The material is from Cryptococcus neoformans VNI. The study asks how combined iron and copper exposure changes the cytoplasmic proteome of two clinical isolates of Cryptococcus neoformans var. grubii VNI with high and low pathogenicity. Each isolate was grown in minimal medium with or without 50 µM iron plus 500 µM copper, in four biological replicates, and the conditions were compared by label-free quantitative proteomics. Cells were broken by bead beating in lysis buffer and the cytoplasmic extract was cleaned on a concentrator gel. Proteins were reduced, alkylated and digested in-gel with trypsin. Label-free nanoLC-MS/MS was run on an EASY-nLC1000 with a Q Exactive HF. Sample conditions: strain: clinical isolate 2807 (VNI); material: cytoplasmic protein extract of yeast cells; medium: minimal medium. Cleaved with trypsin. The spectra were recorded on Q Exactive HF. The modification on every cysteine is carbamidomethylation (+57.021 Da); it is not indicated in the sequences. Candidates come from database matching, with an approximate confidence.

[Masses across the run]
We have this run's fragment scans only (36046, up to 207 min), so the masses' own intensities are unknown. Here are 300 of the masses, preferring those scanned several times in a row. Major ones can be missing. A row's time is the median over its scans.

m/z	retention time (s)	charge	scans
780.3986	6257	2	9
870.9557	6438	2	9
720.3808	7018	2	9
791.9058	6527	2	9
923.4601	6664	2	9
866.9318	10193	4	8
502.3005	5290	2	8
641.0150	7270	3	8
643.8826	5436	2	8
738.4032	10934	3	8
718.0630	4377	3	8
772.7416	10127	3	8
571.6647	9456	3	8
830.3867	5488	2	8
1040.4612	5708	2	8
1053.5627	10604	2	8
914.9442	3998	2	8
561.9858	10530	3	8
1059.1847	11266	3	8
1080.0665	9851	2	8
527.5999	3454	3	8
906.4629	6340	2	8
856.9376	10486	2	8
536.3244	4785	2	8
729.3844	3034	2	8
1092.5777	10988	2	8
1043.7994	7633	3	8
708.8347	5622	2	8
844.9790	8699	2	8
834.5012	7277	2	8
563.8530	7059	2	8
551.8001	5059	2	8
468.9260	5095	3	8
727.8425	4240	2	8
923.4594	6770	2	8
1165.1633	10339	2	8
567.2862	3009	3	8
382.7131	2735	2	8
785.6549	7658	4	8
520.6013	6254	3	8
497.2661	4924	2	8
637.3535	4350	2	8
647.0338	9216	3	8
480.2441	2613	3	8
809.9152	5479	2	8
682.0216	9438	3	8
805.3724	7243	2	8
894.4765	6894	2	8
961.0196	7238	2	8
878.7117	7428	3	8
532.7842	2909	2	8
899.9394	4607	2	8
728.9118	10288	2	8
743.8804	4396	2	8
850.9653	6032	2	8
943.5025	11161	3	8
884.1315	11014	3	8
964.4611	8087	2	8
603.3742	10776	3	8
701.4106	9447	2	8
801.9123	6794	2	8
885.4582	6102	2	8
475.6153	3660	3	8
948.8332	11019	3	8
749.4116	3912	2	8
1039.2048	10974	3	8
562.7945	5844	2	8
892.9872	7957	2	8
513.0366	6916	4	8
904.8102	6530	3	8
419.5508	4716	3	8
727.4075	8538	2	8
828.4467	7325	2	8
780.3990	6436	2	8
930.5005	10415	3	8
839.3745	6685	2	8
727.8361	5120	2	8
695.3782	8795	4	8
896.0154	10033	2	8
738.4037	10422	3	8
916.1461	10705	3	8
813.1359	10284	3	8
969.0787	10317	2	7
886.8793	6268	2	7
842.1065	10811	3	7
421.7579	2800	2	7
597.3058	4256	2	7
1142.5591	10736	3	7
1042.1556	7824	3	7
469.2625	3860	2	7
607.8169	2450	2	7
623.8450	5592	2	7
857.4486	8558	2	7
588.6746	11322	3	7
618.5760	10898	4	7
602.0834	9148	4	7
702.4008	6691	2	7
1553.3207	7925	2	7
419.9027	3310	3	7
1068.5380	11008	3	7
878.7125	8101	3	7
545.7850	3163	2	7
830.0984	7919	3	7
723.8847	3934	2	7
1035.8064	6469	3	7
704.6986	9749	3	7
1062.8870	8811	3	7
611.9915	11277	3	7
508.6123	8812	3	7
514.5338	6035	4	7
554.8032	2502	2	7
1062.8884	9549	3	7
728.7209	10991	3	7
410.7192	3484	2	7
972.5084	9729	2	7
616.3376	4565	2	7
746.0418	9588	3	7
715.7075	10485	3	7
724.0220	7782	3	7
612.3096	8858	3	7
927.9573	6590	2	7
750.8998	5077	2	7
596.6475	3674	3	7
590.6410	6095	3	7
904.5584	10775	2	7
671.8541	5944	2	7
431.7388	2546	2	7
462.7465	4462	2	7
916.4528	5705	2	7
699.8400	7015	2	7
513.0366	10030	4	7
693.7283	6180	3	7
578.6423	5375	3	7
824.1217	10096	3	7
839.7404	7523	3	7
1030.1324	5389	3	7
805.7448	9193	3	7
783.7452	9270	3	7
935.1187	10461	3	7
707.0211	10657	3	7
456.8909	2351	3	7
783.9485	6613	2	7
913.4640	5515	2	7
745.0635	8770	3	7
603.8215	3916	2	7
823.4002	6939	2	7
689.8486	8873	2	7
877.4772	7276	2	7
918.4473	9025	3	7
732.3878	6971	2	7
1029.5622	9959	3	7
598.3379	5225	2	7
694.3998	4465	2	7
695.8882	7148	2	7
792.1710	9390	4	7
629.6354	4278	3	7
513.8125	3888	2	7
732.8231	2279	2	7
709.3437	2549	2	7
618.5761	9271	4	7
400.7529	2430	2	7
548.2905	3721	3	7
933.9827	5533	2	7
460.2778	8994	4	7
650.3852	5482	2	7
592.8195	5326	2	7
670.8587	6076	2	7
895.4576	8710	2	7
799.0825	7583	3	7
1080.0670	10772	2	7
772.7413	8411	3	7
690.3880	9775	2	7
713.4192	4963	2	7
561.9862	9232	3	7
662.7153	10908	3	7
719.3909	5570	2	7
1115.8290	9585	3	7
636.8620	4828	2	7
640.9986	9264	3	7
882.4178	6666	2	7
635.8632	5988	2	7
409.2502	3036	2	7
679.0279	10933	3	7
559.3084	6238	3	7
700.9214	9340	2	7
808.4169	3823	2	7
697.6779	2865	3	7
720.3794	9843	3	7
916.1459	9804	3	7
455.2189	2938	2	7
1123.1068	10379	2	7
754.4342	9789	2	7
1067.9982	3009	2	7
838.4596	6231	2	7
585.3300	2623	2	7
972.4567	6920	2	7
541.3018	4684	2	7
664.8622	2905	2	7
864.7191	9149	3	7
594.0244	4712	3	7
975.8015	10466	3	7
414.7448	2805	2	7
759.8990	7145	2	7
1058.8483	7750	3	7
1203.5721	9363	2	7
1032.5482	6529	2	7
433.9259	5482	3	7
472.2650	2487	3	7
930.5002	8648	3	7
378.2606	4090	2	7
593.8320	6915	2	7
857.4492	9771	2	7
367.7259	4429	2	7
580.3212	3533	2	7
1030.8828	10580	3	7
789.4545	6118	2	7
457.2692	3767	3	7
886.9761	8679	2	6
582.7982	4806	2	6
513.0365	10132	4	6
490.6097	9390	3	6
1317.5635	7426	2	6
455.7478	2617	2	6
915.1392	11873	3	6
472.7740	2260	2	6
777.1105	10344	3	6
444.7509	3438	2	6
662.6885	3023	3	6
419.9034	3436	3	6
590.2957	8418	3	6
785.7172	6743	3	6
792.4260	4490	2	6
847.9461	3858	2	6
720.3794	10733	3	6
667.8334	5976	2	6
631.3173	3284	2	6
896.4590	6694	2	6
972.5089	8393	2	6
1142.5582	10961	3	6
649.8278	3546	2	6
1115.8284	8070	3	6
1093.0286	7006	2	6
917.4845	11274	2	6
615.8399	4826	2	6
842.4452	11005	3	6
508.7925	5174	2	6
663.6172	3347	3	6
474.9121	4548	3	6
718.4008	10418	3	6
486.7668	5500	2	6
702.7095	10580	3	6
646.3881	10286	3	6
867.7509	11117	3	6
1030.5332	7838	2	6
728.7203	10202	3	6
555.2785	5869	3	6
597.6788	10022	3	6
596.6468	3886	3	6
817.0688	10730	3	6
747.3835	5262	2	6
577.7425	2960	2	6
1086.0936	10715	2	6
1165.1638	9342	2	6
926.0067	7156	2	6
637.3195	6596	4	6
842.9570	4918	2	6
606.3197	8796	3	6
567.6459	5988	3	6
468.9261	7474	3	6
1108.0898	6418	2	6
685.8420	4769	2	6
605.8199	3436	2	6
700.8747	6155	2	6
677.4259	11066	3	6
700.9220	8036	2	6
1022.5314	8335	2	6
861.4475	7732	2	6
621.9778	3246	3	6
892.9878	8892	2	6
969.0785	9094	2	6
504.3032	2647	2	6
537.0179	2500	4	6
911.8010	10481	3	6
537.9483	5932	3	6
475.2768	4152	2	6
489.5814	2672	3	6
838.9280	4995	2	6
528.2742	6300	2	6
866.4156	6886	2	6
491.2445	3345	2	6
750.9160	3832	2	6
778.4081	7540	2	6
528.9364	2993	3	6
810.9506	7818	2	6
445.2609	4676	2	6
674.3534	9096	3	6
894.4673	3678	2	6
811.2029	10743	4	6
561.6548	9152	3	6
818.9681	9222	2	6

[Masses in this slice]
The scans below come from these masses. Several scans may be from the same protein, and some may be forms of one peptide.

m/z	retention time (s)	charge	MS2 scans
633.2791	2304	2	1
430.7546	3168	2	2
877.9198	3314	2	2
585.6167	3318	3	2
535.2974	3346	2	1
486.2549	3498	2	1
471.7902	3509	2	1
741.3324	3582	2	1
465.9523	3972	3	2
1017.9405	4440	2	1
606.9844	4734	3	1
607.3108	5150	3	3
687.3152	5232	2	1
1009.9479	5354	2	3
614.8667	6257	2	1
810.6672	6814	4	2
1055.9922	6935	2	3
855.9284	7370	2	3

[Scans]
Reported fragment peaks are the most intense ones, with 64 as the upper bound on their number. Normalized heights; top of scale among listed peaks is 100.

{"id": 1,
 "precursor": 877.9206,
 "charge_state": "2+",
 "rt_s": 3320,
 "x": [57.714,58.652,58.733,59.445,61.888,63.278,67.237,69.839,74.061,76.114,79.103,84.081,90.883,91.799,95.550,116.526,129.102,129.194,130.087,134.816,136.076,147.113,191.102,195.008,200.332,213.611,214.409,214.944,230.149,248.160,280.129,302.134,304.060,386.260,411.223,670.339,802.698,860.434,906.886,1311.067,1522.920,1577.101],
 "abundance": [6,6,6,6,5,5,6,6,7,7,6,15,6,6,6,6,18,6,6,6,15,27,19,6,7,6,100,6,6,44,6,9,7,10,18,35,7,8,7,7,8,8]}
Labelled peaks: [(74.061, "immonium T"), (84.081, "immonium K-NH3"), (129.102, "y1-H2O"), (130.087, "y1-NH3"), (136.076, "immonium Y"), (147.113, "y1"), (230.149, "y2-H2O"), (248.160, "y2"), (411.223, "y3"), (670.339, "y6")]
Hits:
#1 GEGSWSRPLDSATYTK | 0.90
Protein: 3'(2'),5'-bisphosphate nucleotidase (CNAG_07354, J9VIS3)

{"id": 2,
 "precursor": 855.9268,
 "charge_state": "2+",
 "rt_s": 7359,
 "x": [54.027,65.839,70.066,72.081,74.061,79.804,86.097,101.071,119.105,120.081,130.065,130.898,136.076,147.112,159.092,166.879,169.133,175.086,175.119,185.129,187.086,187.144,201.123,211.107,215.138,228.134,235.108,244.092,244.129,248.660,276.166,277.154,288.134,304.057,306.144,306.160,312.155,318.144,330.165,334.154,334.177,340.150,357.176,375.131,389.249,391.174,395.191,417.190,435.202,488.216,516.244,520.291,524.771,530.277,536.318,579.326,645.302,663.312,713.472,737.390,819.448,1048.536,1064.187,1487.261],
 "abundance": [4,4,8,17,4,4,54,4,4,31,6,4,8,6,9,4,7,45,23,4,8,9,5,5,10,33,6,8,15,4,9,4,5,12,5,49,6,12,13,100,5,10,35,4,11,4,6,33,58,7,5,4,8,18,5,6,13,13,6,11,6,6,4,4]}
Labelled peaks: [(70.066, "immonium P"), (72.081, "immonium V"), (74.061, "immonium T"), (86.097, "immonium L/I"), (120.081, "immonium F"), (159.092, "immonium W"), (175.119, "y1"), (187.144, "int. TI-CO"), (215.138, "int. TI"), (288.134, "int. WT"), (306.160, "a2"), (312.155, "int. DPV"), (330.165, "int. TID"), (334.154, "b2"), (417.190, "b3-H2O"), (435.202, "b3"), (516.244, "int. WTID"), (524.771, "y10 2+"), (530.277, "b4-H2O"), (579.326, "y5"), (645.302, "b5-H2O"), (663.312, "b5"), (737.390, "y7"), (1048.536, "y10")]
Hits:
#1 FWTIDPVDGTSGFIR | 0.90
Protein: 3'(2'),5'-bisphosphate nucleotidase (CNAG_07354, J9VIS3)

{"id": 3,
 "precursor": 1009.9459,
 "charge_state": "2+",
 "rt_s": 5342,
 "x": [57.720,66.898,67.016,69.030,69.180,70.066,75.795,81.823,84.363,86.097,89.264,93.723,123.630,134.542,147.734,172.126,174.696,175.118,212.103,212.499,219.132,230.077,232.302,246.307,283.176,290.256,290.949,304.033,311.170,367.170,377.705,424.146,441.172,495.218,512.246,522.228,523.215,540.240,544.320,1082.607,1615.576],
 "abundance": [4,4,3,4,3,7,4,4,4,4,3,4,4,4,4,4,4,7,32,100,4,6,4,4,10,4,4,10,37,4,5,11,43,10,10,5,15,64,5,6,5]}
Labelled peaks: [(70.066, "immonium P"), (86.097, "immonium L/I"), (175.118, "y1"), (230.077, "b2"), (311.170, "int. PNV"), (424.146, "b4-NH3"), (441.172, "b4"), (495.218, "y10-NH3 2+"), (512.246, "a5"), (522.228, "b5-H2O"), (523.215, "b5-NH3"), (540.240, "b5"), (544.320, "y6")]
Hits:
#1 DNPNVPNDFMDTDGGAAIR | 0.90
Protein: Glyoxal oxidase (CNAG_00407, J9VLH9)

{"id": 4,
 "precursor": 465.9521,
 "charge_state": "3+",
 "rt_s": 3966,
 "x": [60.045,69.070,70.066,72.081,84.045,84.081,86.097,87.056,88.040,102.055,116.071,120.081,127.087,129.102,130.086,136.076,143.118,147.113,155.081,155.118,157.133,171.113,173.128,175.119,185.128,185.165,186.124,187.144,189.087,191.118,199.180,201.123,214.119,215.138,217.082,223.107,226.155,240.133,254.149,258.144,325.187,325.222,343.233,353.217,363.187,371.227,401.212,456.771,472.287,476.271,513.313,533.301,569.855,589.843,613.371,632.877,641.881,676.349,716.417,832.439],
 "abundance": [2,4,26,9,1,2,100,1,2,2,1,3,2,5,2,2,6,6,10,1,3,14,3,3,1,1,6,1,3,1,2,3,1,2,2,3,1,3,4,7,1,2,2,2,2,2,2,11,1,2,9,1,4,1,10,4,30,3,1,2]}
Labelled peaks: [(60.045, "immonium S"), (70.066, "immonium P"), (72.081, "immonium V"), (84.045, "immonium Q-NH3"), (86.097, "immonium L/I"), (143.118, "a2"), (171.113, "b2"), (173.128, "int. SL-CO"), (175.119, "y1"), (201.123, "int. SL"), (240.133, "b3-H2O"), (258.144, "b3"), (343.233, "a4"), (353.217, "b4-H2O"), (371.227, "b4"), (456.771, "y8 2+"), (472.287, "y4"), (513.313, "y9 2+"), (569.855, "y10 2+"), (613.371, "y11 2+"), (632.877, "y12-H2O 2+"), (641.881, "y12 2+")]
Hits:
#1 IGSLLGVQRPSLR | 0.99
Protein: 3'(2'),5'-bisphosphate nucleotidase (CNAG_07354, J9VIS3)

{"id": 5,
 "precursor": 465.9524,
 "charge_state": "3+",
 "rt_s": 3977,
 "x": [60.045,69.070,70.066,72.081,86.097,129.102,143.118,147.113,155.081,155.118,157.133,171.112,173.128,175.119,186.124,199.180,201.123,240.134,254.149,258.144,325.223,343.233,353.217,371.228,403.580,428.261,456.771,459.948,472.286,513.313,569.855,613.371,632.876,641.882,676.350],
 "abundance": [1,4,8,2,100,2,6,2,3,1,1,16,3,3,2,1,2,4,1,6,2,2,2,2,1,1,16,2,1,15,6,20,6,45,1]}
The same precursor as scan 4 and at about the same time. Recurring here: scan 4's b4, y1, y4, y8 2+, y9 2+, y10 2+, y11 2+ and y12 2+.
Labelled peaks: [(60.045, "immonium S"), (70.066, "immonium P"), (72.081, "immonium V"), (86.097, "immonium L/I"), (143.118, "a2"), (171.112, "b2"), (173.128, "int. SL-CO"), (175.119, "y1"), (201.123, "int. SL"), (240.134, "b3-H2O"), (258.144, "b3"), (343.233, "a4"), (353.217, "b4-H2O"), (371.228, "b4"), (428.261, "y7 2+"), (456.771, "y8 2+"), (459.948, "p-H2O 3+"), (472.286, "y4"), (513.313, "y9 2+"), (569.855, "y10 2+"), (613.371, "y11 2+"), (632.876, "y12-H2O 2+"), (641.882, "y12 2+")]
Hits:
#1 IGSLLGVQRPSLR | 0.99
Protein: 3'(2'),5'-bisphosphate nucleotidase (CNAG_07354, J9VIS3)

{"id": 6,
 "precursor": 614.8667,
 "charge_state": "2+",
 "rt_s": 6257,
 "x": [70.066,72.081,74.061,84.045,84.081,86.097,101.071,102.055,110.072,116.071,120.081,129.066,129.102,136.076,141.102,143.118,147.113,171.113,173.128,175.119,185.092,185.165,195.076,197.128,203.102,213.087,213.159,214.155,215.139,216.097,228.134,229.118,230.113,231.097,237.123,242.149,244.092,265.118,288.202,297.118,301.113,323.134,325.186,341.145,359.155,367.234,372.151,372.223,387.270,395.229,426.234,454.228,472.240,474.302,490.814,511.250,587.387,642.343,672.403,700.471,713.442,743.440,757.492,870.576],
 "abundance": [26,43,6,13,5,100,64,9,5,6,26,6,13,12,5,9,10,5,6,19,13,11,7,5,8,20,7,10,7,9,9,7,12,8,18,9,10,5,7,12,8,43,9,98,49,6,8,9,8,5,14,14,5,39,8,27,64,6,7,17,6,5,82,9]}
Labelled peaks: [(72.081, "immonium V"), (74.061, "immonium T"), (84.045, "immonium E-H2O"), (86.097, "immonium L/I"), (101.071, "immonium Q"), (102.055, "a1"), (143.118, "int. IG-CO"), (171.113, "int. IG"), (175.119, "y1"), (185.165, "int. VL-CO"), (203.102, "a2"), (213.087, "b2-H2O"), (213.159, "int. VL"), (214.155, "int. QI-CO"), (230.113, "int. TQ"), (231.097, "b2"), (242.149, "int. QI"), (288.202, "y2"), (341.145, "b3-H2O"), (359.155, "b3"), (387.270, "y3"), (454.228, "b4-H2O"), (472.240, "b4"), (474.302, "y4"), (490.814, "y9-H2O 2+"), (511.250, "b5-H2O"), (587.387, "y5"), (642.343, "b6"), (700.471, "y6"), (757.492, "y7"), (870.576, "y8")]
Hits:
#1 ETQIGILSVLR | 0.99
Protein: 3'(2'),5'-bisphosphate nucleotidase (CNAG_07354, J9VIS3)

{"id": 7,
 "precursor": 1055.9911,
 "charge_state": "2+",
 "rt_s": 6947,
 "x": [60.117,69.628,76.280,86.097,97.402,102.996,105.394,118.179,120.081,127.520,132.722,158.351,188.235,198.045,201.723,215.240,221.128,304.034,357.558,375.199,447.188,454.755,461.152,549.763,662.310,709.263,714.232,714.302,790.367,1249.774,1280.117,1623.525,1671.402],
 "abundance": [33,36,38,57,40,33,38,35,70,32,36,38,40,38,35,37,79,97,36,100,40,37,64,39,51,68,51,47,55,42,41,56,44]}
Labelled peaks: [(86.097, "immonium L/I"), (120.081, "immonium F"), (221.128, "a2"), (375.199, "y4"), (447.188, "b4-H2O"), (461.152, "int. SEED"), (662.310, "y7"), (709.263, "b6"), (790.367, "y9")]
Hits:
#1 TFSEEDILSAIDAGSAEGGNK | 0.60
#2 something else | 0.40
Protein: 3'(2'),5'-bisphosphate nucleotidase (CNAG_07354, J9VIS3), if the peptide is right

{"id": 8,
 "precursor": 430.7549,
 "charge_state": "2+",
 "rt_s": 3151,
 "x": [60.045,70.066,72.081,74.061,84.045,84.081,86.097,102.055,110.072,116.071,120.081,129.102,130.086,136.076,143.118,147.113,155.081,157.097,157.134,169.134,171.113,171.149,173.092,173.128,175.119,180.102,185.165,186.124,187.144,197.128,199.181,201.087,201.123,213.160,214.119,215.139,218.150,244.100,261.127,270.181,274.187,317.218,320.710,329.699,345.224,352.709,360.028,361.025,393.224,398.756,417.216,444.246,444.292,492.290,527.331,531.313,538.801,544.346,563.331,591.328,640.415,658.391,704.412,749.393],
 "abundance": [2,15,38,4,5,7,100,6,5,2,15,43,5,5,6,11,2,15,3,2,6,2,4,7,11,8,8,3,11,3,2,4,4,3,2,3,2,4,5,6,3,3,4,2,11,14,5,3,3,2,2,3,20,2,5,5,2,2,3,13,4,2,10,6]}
Labelled peaks: [(72.081, "immonium V"), (86.097, "immonium L/I"), (129.102, "a2"), (143.118, "int. VA-CO"), (157.097, "b2"), (171.113, "int. VA"), (175.119, "y1"), (185.165, "int. VL-CO"), (213.160, "int. VL"), (261.127, "int. LM(+15.99)"), (270.181, "b3"), (274.187, "y2"), (320.710, "y6-CH4SO 2+"), (345.224, "y3"), (352.709, "y6 2+"), (398.756, "p-CH4SO 2+"), (417.216, "b4"), (444.292, "y4"), (527.331, "y5-CH4SO"), (591.328, "y5"), (640.415, "y6-CH4SO"), (704.412, "y6")]
Hits:
#1 GVLM(+15.99)VAVR | 0.99
Protein: 3'(2'),5'-bisphosphate nucleotidase (CNAG_07354, J9VIS3)

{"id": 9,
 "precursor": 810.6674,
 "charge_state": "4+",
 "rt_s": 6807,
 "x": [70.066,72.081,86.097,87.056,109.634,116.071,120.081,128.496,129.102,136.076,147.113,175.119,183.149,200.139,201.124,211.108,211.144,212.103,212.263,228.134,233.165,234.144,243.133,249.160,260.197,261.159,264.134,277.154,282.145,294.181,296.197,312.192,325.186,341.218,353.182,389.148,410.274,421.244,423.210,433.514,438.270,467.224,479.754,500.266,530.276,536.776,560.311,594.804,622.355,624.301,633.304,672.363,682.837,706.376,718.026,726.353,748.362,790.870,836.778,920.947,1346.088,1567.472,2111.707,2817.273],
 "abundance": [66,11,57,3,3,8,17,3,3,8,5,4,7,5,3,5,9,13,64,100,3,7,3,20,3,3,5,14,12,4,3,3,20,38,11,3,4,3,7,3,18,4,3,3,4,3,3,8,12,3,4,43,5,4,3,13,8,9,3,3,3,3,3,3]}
Labelled peaks: [(70.066, "immonium P"), (72.081, "immonium V"), (86.097, "immonium L/I"), (87.056, "immonium N"), (120.081, "immonium F"), (175.119, "y1"), (183.149, "int. LP-CO"), (200.139, "a2"), (211.108, "b2-NH3"), (211.144, "int. LP"), (212.103, "int. NP"), (228.134, "b2"), (233.165, "int. FL-CO"), (243.133, "int. LE"), (261.159, "int. FL"), (264.134, "int. PPS-H2O"), (282.145, "int. PPS"), (294.181, "int. PLT-H2O"), (312.192, "int. PLT"), (325.186, "int. NLP"), (341.218, "b3"), (353.182, "int. SPPA"), (410.274, "a4"), (421.244, "b4-NH3"), (438.270, "b4"), (467.224, "int. PPASN"), (560.311, "y5"), (622.355, "b6"), (624.301, "y12-H2O 2+"), (633.304, "y12 2+"), (682.837, "y13 2+"), (718.026, "y20 3+"), (726.353, "y14 2+"), (790.870, "y15 2+"), (920.947, "y17 2+")]
Hits:
#1 LNLPPSPPASNPLTFLESVESGHSAHSVQAR | 0.90
Protein: 3'(2'),5'-bisphosphate nucleotidase (CNAG_07354, J9VIS3)

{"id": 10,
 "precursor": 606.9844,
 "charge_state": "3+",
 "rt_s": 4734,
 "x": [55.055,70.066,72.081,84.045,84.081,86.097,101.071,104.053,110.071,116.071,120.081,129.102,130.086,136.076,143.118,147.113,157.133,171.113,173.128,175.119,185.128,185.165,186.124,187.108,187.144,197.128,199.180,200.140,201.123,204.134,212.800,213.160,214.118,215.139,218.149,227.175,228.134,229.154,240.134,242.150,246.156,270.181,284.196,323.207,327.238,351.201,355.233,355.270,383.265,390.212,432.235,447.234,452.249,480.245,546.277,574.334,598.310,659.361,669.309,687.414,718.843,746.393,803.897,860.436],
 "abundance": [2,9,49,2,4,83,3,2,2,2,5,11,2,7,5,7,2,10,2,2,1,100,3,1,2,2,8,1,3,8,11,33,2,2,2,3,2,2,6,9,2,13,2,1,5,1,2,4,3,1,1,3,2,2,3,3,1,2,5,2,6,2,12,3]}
Labelled peaks: [(72.081, "immonium V"), (84.045, "immonium E-H2O"), (84.081, "immonium K-NH3"), (86.097, "immonium L/I"), (120.081, "immonium F"), (129.102, "y1-H2O"), (130.086, "y1-NH3"), (147.113, "y1"), (185.165, "a2"), (186.124, "y2-H2O"), (187.108, "y2-NH3"), (204.134, "y2"), (213.160, "b2"), (214.118, "int. VN"), (270.181, "b3"), (284.196, "int. IGL"), (355.270, "a4"), (383.265, "b4"), (390.212, "y3"), (447.234, "y4"), (669.309, "y12 2+"), (718.843, "y13 2+"), (803.897, "y15 2+"), (860.436, "y16 2+")]
Hits:
#1 VIGLVNGGFEKEEGWGK | 0.99
Protein: 3'(2'),5'-bisphosphate nucleotidase (CNAG_07354, J9VIS3)
Probably mixed in: LGAINSINWAR (2+, m/z 607.84): b2 171.113, y1 175.119, b3 242.150, y2 246.156, b4 355.233, y3 432.235, y4 546.277, y5 659.361, y6 746.393

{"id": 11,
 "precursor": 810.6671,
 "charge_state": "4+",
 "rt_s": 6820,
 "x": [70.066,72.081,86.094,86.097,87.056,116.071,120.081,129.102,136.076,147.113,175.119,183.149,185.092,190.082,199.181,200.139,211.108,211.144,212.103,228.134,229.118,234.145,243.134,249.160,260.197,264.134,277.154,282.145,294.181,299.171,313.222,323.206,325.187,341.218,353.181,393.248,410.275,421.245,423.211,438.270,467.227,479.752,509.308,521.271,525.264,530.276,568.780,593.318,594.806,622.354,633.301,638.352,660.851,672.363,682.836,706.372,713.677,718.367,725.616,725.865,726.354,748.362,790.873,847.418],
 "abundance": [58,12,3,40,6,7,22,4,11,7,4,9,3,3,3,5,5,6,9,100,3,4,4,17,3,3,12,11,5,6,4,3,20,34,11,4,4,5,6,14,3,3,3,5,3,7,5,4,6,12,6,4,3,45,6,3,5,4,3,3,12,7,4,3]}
The same precursor as scan 9 and at about the same time. Recurring here: scan 9's b3, b4, b6, y1, y12 2+, y13 2+, y14 2+ and y15 2+.
Labelled peaks: [(70.066, "immonium P"), (72.081, "immonium V"), (86.097, "immonium L/I"), (87.056, "immonium N"), (120.081, "immonium F"), (175.119, "y1"), (183.149, "int. LP-CO"), (185.092, "int. PS"), (200.139, "a2"), (211.108, "b2-NH3"), (211.144, "int. LP"), (212.103, "int. NP"), (228.134, "b2"), (229.118, "int. VE"), (243.134, "int. LE"), (264.134, "int. PPS-H2O"), (282.145, "int. PPS"), (299.171, "int. VQA"), (313.222, "a3"), (323.206, "b3-H2O"), (325.187, "int. NLP"), (341.218, "b3"), (353.181, "int. SPPA"), (410.275, "a4"), (421.245, "b4-NH3"), (438.270, "b4"), (467.227, "int. PPASN"), (525.264, "y10 2+"), (568.780, "y11 2+"), (622.354, "b6"), (633.301, "y12 2+"), (682.836, "y13 2+"), (725.616, "y28 4+"), (725.865, "y28 4+ M+1"), (726.354, "y14 2+"), (790.873, "y15 2+"), (847.418, "y16 2+")]
Hits:
#1 LNLPPSPPASNPLTFLESVESGHSAHSVQAR | 0.90
Protein: 3'(2'),5'-bisphosphate nucleotidase (CNAG_07354, J9VIS3)

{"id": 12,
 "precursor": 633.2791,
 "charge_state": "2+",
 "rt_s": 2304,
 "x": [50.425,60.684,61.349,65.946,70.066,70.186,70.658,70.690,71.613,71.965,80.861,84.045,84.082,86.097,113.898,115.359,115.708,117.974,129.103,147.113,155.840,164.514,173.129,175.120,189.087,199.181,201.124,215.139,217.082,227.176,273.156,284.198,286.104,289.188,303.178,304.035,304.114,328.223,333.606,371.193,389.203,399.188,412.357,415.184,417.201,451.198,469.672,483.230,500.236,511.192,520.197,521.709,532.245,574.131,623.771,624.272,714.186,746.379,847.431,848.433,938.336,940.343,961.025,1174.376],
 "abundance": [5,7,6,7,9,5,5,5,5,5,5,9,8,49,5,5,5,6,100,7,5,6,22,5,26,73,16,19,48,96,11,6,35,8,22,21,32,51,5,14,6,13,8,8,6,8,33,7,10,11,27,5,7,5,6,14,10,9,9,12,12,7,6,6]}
Labelled peaks: [(70.066, "immonium P"), (84.082, "immonium K-NH3"), (86.097, "immonium L/I"), (129.103, "y1-H2O"), (147.113, "y1"), (199.181, "a2"), (227.176, "b2"), (328.223, "b3"), (451.198, "y4"), (469.672, "y8 2+"), (511.192, "y9-H2O 2+"), (520.197, "y9 2+"), (624.272, "p-H2O 2+"), (938.336, "y8")]
Hits:
#1 LLTPCDDGSCK | 0.90
Protein: Glyoxal oxidase (CNAG_00407, J9VLH9)
Probably mixed in: SESITITNDQR (2+, m/z 632.31): y1 175.120, b2 217.082, y2 303.178, b3 304.114, b4 417.201, y4 532.245, y6 746.379, y7 847.431

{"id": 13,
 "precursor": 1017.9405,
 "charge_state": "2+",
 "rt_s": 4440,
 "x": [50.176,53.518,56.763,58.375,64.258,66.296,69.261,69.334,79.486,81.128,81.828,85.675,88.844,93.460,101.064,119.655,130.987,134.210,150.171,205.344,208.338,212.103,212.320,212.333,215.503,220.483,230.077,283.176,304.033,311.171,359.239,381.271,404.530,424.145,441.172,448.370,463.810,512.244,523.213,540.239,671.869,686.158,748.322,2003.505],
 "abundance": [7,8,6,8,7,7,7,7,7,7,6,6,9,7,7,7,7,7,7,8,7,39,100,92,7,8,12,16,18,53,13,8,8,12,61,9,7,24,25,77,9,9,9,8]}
Relative to scan 3, the neutral mass is about 15.99 Da heavier. Recurring here: scan 3's b2, b4 and b5.
Labelled peaks: [(230.077, "b2"), (311.171, "int. PNV"), (359.239, "y3"), (424.145, "b4-NH3"), (441.172, "b4"), (512.244, "a5"), (523.213, "b5-NH3"), (540.239, "b5"), (748.322, "y14 2+")]
Hits:
#1 DNPNVPNDFM(+15.99)DTDGGAAIR | 0.60
#2 something else | 0.40
Protein: Glyoxal oxidase (CNAG_00407, J9VLH9), if the peptide is right

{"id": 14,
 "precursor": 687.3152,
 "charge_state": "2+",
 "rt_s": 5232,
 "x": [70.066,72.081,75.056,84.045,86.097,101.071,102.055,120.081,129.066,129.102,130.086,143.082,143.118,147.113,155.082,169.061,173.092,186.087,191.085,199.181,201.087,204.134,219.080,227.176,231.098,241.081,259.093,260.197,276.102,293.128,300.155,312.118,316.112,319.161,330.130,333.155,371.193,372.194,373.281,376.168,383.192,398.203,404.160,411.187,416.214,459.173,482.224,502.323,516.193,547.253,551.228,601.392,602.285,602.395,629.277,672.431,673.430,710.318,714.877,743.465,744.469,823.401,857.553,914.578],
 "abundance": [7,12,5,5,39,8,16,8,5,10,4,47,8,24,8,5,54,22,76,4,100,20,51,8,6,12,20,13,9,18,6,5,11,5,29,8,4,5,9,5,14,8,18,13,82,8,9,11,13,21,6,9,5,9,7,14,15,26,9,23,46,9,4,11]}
Labelled peaks: [(70.066, "immonium P"), (84.045, "immonium Q-NH3"), (86.097, "immonium L/I"), (101.071, "immonium Q"), (120.081, "immonium F"), (129.102, "y1-H2O"), (130.086, "y1-NH3"), (147.113, "y1"), (191.085, "a2"), (204.134, "y2"), (219.080, "b2"), (276.102, "b3"), (319.161, "y3"), (333.155, "int. GQF"), (376.168, "a4"), (398.203, "y4-H2O"), (404.160, "b4"), (416.214, "y4"), (547.253, "y5"), (551.228, "b5"), (710.318, "y6"), (823.401, "y7")]
Hits:
#1 SMGQFIYMPDGK | 0.99
Protein: Glyoxal oxidase (CNAG_00407, J9VLH9)
Probably mixed in: AEEEGIAAVEILK (2+, m/z 686.37): b2 201.087, y2 260.197, b3 330.130, y3 373.281, b4 459.173, y4 502.323, b5 516.193, y5 601.392, b6 629.277, y6 672.431, y7 743.465

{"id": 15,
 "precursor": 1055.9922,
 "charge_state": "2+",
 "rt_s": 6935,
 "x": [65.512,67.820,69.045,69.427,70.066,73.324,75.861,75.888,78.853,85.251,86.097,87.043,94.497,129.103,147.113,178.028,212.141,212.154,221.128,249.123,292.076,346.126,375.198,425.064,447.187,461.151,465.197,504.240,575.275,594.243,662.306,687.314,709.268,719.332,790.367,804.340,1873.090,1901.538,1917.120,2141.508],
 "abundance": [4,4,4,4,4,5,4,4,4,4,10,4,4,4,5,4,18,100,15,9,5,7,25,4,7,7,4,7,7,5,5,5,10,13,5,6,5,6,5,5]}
Labelled peaks: [(86.097, "immonium L/I"), (129.103, "y1-H2O"), (147.113, "y1"), (221.128, "a2"), (249.123, "b2"), (346.126, "int. SEE"), (375.198, "y4"), (447.187, "b4-H2O"), (461.151, "int. SEED"), (465.197, "b4"), (504.240, "y5"), (575.275, "y6"), (594.243, "b5"), (662.306, "y7"), (709.268, "b6"), (719.332, "y8"), (790.367, "y9"), (804.340, "b7-H2O")]
Hits:
#1 TFSEEDILSAIDAGSAEGGNK | 0.99
Protein: 3'(2'),5'-bisphosphate nucleotidase (CNAG_07354, J9VIS3)

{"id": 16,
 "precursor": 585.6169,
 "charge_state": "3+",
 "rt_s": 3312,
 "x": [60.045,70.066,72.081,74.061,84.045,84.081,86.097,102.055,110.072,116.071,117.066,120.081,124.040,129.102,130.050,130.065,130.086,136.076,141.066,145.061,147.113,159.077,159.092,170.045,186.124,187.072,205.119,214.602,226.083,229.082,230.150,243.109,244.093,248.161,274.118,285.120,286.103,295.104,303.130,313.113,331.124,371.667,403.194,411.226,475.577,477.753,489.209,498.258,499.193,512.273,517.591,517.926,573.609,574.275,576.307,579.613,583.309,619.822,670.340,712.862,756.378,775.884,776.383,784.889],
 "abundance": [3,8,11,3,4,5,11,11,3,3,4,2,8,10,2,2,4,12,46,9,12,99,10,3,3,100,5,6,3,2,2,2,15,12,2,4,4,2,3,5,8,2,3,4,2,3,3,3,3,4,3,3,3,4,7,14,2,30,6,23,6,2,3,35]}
Same neutral mass as scan 1, in a different charge state and at about the same time. Recurring here: that scan's y1, y2, y3 and y6.
Labelled peaks: [(60.045, "immonium S"), (70.066, "immonium P"), (74.061, "y1 2+"), (84.045, "immonium E-H2O"), (84.081, "immonium K-NH3"), (86.097, "immonium L/I"), (102.055, "immonium E"), (116.071, "y2-NH3 2+"), (117.066, "int. GS-CO"), (129.102, "y1-H2O"), (130.086, "y1-NH3"), (136.076, "immonium Y"), (145.061, "int. GS"), (147.113, "y1"), (159.077, "a2"), (159.092, "immonium W"), (187.072, "b2"), (226.083, "b3-H2O"), (230.150, "y2-H2O"), (244.093, "b3"), (248.161, "y2"), (274.118, "int. SW"), (303.130, "a4"), (313.113, "b4-H2O"), (331.124, "b4"), (371.667, "b7-H2O 2+"), (411.226, "y3"), (498.258, "y9 2+"), (499.193, "b5-H2O"), (512.273, "y4"), (576.307, "y10 2+"), (579.613, "p-H2O 3+"), (583.309, "y5"), (619.822, "y11 2+"), (670.340, "y6"), (712.862, "y12 2+"), (756.378, "y13 2+"), (775.884, "y14-H2O 2+"), (776.383, "y14-NH3 2+"), (784.889, "y14 2+")]
Hits:
#1 GEGSWSRPLDSATYTK | 0.99
Protein: 3'(2'),5'-bisphosphate nucleotidase (CNAG_07354, J9VIS3)

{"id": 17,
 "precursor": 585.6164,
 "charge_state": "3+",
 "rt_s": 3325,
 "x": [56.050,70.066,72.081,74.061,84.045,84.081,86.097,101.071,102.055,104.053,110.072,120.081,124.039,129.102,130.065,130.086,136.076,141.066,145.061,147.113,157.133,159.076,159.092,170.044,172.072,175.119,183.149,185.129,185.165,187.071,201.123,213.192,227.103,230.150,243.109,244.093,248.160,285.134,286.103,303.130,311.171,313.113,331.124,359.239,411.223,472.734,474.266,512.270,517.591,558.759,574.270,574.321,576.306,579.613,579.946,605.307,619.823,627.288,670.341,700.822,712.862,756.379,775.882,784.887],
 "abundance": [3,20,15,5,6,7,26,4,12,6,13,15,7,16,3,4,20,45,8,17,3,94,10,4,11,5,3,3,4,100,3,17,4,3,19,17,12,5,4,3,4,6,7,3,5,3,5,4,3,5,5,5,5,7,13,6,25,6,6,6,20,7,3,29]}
The same neutral mass as scan 1, in a different charge state and at about the same time. The peaks in common include that scan's y1, y2, y3 and y6.
Labelled peaks: [(70.066, "immonium P"), (74.061, "y1 2+"), (84.045, "immonium E-H2O"), (84.081, "immonium K-NH3"), (86.097, "immonium L/I"), (102.055, "immonium E"), (129.102, "y1-H2O"), (130.086, "y1-NH3"), (136.076, "immonium Y"), (145.061, "int. GS"), (147.113, "y1"), (159.076, "a2"), (159.092, "immonium W"), (187.071, "b2"), (230.150, "y2-H2O"), (244.093, "b3"), (248.160, "y2"), (303.130, "a4"), (313.113, "b4-H2O"), (331.124, "b4"), (411.223, "y3"), (512.270, "y4"), (576.306, "y10 2+"), (579.613, "p-H2O 3+"), (579.946, "p-NH3 3+"), (619.823, "y11 2+"), (670.341, "y6"), (712.862, "y12 2+"), (756.379, "y13 2+"), (775.882, "y14-H2O 2+"), (784.887, "y14 2+")]
Hits:
#1 GEGSWSRPLDSATYTK | 0.99
Protein: 3'(2'),5'-bisphosphate nucleotidase (CNAG_07354, J9VIS3)

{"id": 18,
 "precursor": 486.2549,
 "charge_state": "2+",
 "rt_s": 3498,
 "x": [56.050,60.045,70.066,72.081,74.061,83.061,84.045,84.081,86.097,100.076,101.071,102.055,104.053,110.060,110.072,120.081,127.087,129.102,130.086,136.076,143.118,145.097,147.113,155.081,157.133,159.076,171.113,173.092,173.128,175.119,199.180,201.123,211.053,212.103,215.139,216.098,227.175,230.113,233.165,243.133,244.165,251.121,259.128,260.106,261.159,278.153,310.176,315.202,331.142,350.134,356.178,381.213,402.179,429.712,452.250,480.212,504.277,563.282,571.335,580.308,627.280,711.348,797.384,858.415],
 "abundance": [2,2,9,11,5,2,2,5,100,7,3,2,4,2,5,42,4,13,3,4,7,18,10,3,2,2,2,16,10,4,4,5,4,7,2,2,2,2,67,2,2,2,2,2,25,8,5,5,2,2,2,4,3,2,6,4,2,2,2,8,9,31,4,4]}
Labelled peaks: [(84.045, "immonium Q-NH3"), (84.081, "immonium K-NH3"), (86.097, "immonium L/I"), (101.071, "immonium Q"), (104.053, "immonium M"), (120.081, "immonium F"), (129.102, "y1-H2O"), (130.086, "y1-NH3"), (136.076, "immonium Y"), (147.113, "y1"), (233.165, "a2"), (260.106, "int. MQ"), (261.159, "b2"), (310.176, "y2"), (331.142, "int. MQA"), (356.178, "y6 2+"), (381.213, "y3"), (402.179, "int. MQAA"), (429.712, "y7 2+"), (452.250, "y4"), (563.282, "y5-NH3"), (580.308, "y5"), (711.348, "y6"), (858.415, "y7")]
Hits:
#1 LFMQAAYK | 0.99
Protein: Glyoxal oxidase (CNAG_00407, J9VLH9)

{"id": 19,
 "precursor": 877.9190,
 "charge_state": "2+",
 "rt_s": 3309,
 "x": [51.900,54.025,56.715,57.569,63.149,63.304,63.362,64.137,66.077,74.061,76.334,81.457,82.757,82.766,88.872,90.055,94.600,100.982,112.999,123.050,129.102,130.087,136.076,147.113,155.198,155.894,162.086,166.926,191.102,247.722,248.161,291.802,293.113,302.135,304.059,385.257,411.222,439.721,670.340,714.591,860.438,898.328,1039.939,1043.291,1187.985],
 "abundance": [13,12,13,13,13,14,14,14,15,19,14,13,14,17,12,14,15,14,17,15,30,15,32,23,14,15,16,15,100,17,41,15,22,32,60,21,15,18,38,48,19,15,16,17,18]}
The same precursor as scan 1 and at about the same time. The peaks in common include scan 1's y1, y2, y3 and y6.
Labelled peaks: [(74.061, "immonium T"), (129.102, "y1-H2O"), (130.087, "y1-NH3"), (136.076, "immonium Y"), (147.113, "y1"), (248.161, "y2"), (411.222, "y3"), (670.340, "y6")]
Hits:
#1 GEGSWSRPLDSATYTK | 0.90
Protein: 3'(2'),5'-bisphosphate nucleotidase (CNAG_07354, J9VIS3)

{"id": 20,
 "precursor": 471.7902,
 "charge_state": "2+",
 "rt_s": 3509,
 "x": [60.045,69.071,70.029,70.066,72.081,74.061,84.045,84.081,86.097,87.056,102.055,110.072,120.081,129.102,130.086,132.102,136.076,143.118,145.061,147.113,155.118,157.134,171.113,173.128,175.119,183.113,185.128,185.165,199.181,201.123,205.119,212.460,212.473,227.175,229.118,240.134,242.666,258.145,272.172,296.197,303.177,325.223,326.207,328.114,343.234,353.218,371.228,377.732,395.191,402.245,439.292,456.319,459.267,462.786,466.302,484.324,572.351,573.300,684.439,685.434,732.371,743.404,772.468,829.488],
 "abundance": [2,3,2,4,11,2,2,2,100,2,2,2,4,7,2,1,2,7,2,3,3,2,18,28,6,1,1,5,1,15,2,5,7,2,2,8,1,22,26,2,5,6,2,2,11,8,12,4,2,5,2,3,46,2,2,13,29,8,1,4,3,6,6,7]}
Relative to scan 4, this peptide measures about 453.27 Da lighter. Shared peaks include that scan's b2, b3, b4 and y1.
Labelled peaks: [(60.045, "immonium S"), (72.081, "immonium V"), (84.045, "immonium Q-NH3"), (86.097, "immonium L/I"), (143.118, "a2"), (145.061, "int. GS"), (171.113, "b2"), (173.128, "int. SL-CO"), (175.119, "y1"), (183.113, "int. SL-H2O"), (199.181, "int. LL-CO"), (201.123, "int. SL"), (227.175, "int. LL"), (240.134, "b3-H2O"), (258.145, "b3"), (303.177, "y2"), (343.234, "a4"), (353.218, "b4-H2O"), (371.228, "b4"), (377.732, "y7-H2O 2+"), (402.245, "y3"), (459.267, "y4"), (462.786, "p-H2O 2+"), (466.302, "b5-H2O"), (572.351, "y5"), (685.434, "y6"), (772.468, "y7"), (829.488, "y8")]
Hits:
#1 IGSLLGVQR | 0.99
Protein: 3'(2'),5'-bisphosphate nucleotidase (CNAG_07354, J9VIS3)

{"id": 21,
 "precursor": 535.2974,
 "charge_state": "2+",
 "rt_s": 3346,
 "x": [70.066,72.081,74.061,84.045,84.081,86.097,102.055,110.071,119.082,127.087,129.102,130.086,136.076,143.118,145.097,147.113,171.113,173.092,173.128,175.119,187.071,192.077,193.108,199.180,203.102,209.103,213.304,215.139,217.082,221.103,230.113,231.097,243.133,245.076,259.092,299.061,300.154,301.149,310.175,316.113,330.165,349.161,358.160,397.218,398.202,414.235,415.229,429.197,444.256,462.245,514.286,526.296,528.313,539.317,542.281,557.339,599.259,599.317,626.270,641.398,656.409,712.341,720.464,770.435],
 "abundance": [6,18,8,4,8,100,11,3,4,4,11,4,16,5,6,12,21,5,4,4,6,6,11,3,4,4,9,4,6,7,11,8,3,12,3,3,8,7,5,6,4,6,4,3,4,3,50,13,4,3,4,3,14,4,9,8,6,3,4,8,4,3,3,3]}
Labelled peaks: [(70.066, "immonium P"), (84.045, "immonium E-H2O"), (84.081, "immonium K-NH3"), (86.097, "immonium L/I"), (102.055, "immonium E"), (129.102, "y1-H2O"), (130.086, "y1-NH3"), (143.118, "a2"), (147.113, "y1"), (171.113, "b2"), (187.071, "int. GE"), (215.139, "int. EI-CO"), (231.097, "int. EE-CO"), (243.133, "int. EI"), (259.092, "int. EE"), (300.154, "b3"), (301.149, "y3-NH3"), (316.113, "int. GEE"), (397.218, "y4-H2O"), (398.202, "y4-NH3"), (415.229, "y4"), (429.197, "b4"), (514.286, "a5"), (526.296, "p-H2O 2+"), (528.313, "y5"), (542.281, "b5"), (641.398, "y6"), (770.435, "y7")]
Hits:
#1 IGEEIIPNGK | 0.99
Protein: 3'(2'),5'-bisphosphate nucleotidase (CNAG_07354, J9VIS3)

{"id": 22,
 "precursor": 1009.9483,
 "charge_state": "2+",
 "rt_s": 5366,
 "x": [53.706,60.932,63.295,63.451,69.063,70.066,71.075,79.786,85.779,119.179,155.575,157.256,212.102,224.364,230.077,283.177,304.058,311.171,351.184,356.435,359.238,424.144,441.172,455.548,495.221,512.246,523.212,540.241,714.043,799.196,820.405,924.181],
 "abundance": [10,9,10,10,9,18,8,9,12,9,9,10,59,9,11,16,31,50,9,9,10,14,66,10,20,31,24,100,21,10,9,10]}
The same precursor as scan 3 and at about the same time. The peaks in common include that scan's b2, b4 and b5.
Labelled peaks: [(70.066, "immonium P"), (212.102, "int. NP"), (230.077, "b2"), (311.171, "int. PNV"), (359.238, "y3"), (424.144, "b4-NH3"), (441.172, "b4"), (495.221, "y10-NH3 2+"), (512.246, "a5"), (523.212, "b5-NH3"), (540.241, "b5")]
Hits:
#1 DNPNVPNDFMDTDGGAAIR | 0.60
#2 something else | 0.40
Protein: Glyoxal oxidase (CNAG_00407, J9VLH9), if the peptide is right

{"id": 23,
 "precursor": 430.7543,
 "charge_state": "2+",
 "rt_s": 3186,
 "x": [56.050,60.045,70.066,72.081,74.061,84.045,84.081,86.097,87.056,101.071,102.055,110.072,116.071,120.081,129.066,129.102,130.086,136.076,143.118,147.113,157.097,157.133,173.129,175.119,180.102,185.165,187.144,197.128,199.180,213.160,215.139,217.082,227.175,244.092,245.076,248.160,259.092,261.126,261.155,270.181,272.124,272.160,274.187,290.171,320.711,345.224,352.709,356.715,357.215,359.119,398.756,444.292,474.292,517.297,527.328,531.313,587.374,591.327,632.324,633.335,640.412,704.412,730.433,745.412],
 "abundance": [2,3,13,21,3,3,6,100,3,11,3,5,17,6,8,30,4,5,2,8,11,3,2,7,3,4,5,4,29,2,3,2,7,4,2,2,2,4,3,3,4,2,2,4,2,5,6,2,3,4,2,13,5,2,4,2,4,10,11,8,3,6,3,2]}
Same precursor as scan 8. Shared peaks include that scan's b3, y1, y2, y3, y4, y5, y6 and y6 2+.
Labelled peaks: [(72.081, "immonium V"), (86.097, "immonium L/I"), (129.102, "a2"), (157.097, "b2"), (175.119, "y1"), (185.165, "int. VL-CO"), (213.160, "int. VL"), (261.126, "int. LM(+15.99)"), (270.181, "b3"), (274.187, "y2"), (320.711, "y6-CH4SO 2+"), (345.224, "y3"), (352.709, "y6 2+"), (398.756, "p-CH4SO 2+"), (444.292, "y4"), (527.328, "y5-CH4SO"), (591.327, "y5"), (640.412, "y6-CH4SO"), (704.412, "y6")]
Hits:
#1 GVLM(+15.99)VAVR | 0.99
Protein: 3'(2'),5'-bisphosphate nucleotidase (CNAG_07354, J9VIS3)

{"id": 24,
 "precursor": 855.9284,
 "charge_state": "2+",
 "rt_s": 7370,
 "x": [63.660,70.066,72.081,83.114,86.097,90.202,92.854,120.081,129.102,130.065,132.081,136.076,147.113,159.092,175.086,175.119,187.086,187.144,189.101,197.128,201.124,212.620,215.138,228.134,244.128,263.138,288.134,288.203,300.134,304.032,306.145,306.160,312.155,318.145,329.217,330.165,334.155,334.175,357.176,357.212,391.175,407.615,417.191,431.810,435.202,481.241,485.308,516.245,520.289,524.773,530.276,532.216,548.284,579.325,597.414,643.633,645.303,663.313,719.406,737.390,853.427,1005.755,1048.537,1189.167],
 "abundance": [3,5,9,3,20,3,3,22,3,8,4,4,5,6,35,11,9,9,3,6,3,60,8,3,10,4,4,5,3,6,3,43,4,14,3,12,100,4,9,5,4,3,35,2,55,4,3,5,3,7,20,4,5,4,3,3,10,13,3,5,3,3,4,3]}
The same precursor as scan 2 and at about the same time. Shared peaks include that scan's b2, b3, b5, y1, y5, y7, y10 and y10 2+.
Labelled peaks: [(70.066, "immonium P"), (72.081, "immonium V"), (86.097, "immonium L/I"), (120.081, "immonium F"), (159.092, "immonium W"), (175.119, "y1"), (187.144, "int. TI-CO"), (197.128, "int. PV"), (215.138, "int. TI"), (288.134, "int. WT"), (288.203, "y2"), (306.160, "a2"), (312.155, "int. DPV"), (330.165, "int. TID"), (334.155, "b2"), (417.191, "b3-H2O"), (435.202, "b3"), (516.245, "int. WTID"), (520.289, "a4"), (524.773, "y10 2+"), (530.276, "b4-H2O"), (548.284, "b4"), (579.325, "y5"), (645.303, "b5-H2O"), (663.313, "b5"), (737.390, "y7"), (1048.537, "y10")]
Hits:
#1 FWTIDPVDGTSGFIR | 0.99
Protein: 3'(2'),5'-bisphosphate nucleotidase (CNAG_07354, J9VIS3)

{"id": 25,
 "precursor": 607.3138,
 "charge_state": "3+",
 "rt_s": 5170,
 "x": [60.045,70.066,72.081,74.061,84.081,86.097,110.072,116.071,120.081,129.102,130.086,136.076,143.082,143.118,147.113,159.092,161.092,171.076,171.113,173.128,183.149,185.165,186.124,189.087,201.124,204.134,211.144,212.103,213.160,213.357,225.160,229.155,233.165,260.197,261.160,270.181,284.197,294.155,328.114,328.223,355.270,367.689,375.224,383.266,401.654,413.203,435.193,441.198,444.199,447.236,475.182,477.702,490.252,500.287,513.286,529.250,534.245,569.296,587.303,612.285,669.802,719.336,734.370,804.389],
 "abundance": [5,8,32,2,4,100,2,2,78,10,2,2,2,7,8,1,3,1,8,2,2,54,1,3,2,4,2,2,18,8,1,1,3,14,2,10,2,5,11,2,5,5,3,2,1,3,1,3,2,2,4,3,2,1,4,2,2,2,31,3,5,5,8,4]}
Compared with scan 10, the neutral mass is about 0.99 Da heavier. Shared peaks include that scan's b2, b3, b4, y1, y2 and y4. Shifted by that mass, divided by the ion's charge: scan 10's y12 2+ to 669.802, y13 2+ to 719.336, y15 2+ to 804.389.
Labelled peaks: [(72.081, "immonium V"), (74.061, "y1 2+"), (84.081, "immonium K-NH3"), (86.097, "immonium L/I"), (120.081, "immonium F"), (129.102, "y1-H2O"), (130.086, "y1-NH3"), (143.118, "int. IG-CO"), (147.113, "y1"), (159.092, "immonium W"), (171.113, "int. IG"), (185.165, "a2"), (186.124, "y2-H2O"), (204.134, "y2"), (213.160, "b2"), (270.181, "b3"), (284.197, "int. IGL"), (355.270, "a4"), (383.266, "b4"), (447.236, "y4"), (612.285, "y11 2+"), (669.802, "y12 2+"), (719.336, "y13 2+"), (804.389, "y15 2+")]
Hits:
#1 VIGLVN(+0.98)GGFEKEEGWGK | 0.98
Protein: 3'(2'),5'-bisphosphate nucleotidase (CNAG_07354, J9VIS3)

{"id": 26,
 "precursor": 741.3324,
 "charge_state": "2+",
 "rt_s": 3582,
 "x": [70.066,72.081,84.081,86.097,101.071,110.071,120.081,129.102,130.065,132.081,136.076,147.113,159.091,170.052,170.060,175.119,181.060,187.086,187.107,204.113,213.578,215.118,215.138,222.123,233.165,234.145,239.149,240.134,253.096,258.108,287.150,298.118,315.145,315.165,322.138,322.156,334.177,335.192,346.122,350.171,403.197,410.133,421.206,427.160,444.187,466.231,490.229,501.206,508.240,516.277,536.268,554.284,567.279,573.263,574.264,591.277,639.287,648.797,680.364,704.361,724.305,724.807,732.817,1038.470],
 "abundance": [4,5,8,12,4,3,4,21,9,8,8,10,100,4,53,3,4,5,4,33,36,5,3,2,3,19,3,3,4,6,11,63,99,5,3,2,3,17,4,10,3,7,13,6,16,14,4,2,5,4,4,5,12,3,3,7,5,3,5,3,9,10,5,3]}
Labelled peaks: [(84.081, "immonium K-NH3"), (86.097, "immonium L/I"), (101.071, "immonium Q"), (129.102, "y1-H2O"), (147.113, "y1"), (159.091, "immonium W"), (215.138, "int. LT"), (234.145, "y2"), (258.108, "int. QE"), (287.150, "a2"), (298.118, "b2-NH3"), (315.145, "b2"), (335.192, "y3"), (427.160, "b3-NH3"), (444.187, "b3"), (466.231, "y4"), (501.206, "b4"), (567.279, "y5"), (639.287, "y12-H2O 2+"), (680.364, "y6"), (732.817, "p-NH3 2+"), (1038.470, "y10")]
Hits:
#1 WQEGGDELTMTSK | 0.99
Protein: Glyoxal oxidase (CNAG_00407, J9VLH9)

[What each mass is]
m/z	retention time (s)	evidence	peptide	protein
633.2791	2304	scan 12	LLTPCDDGSCK	Glyoxal oxidase (J9VLH9)
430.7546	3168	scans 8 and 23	GVLM(+15.99)VAVR	3'(2'),5'-bisphosphate nucleotidase (J9VIS3)
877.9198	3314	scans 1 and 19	GEGSWSRPLDSATYTK	3'(2'),5'-bisphosphate nucleotidase (J9VIS3)
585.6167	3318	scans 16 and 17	GEGSWSRPLDSATYTK	3'(2'),5'-bisphosphate nucleotidase (J9VIS3)
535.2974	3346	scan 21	IGEEIIPNGK	3'(2'),5'-bisphosphate nucleotidase (J9VIS3)
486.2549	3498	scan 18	LFMQAAYK	Glyoxal oxidase (J9VLH9)
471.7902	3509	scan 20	IGSLLGVQR	3'(2'),5'-bisphosphate nucleotidase (J9VIS3)
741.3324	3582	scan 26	WQEGGDELTMTSK	Glyoxal oxidase (J9VLH9)
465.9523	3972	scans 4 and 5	IGSLLGVQRPSLR	3'(2'),5'-bisphosphate nucleotidase (J9VIS3)
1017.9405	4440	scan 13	DNPNVPNDFM(+15.99)DTDGGAAIR (uncertain)	Glyoxal oxidase (J9VLH9), if the peptide is right
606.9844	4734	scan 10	VIGLVNGGFEKEEGWGK	3'(2'),5'-bisphosphate nucleotidase (J9VIS3)
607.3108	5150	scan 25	VIGLVN(+0.98)GGFEKEEGWGK	3'(2'),5'-bisphosphate nucleotidase (J9VIS3)
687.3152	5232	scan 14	SMGQFIYMPDGK	Glyoxal oxidase (J9VLH9)
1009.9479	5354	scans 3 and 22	DNPNVPNDFMDTDGGAAIR	Glyoxal oxidase (J9VLH9)
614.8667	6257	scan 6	ETQIGILSVLR	3'(2'),5'-bisphosphate nucleotidase (J9VIS3)
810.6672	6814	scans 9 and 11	LNLPPSPPASNPLTFLESVESGHSAHSVQAR	3'(2'),5'-bisphosphate nucleotidase (J9VIS3)
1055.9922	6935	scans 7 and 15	TFSEEDILSAIDAGSAEGGNK	3'(2'),5'-bisphosphate nucleotidase (J9VIS3)
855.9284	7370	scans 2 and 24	FWTIDPVDGTSGFIR	3'(2'),5'-bisphosphate nucleotidase (J9VIS3)

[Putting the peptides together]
- Scans 1, 2, 4, 5, 6, 8, 9, 10, 11, 15, 16, 17, 19, 20, 21, 23, 24 and 25: 10 peptides of 3'(2'),5'-bisphosphate nucleotidase (CNAG_07354, J9VIS3). These scans cover residues 13-23, 91-107, 110-130, 133-147 and 180-257 of its 358 residues. Scan 7 may belong here too.
- Scans 3, 12, 14, 18 and 26: 5 peptides of Glyoxal oxidase (CNAG_00407, J9VLH9). These scans cover residues 139-181, 253-260 and 359-370 of its 664 residues. Scans 13 and 22 may belong here too.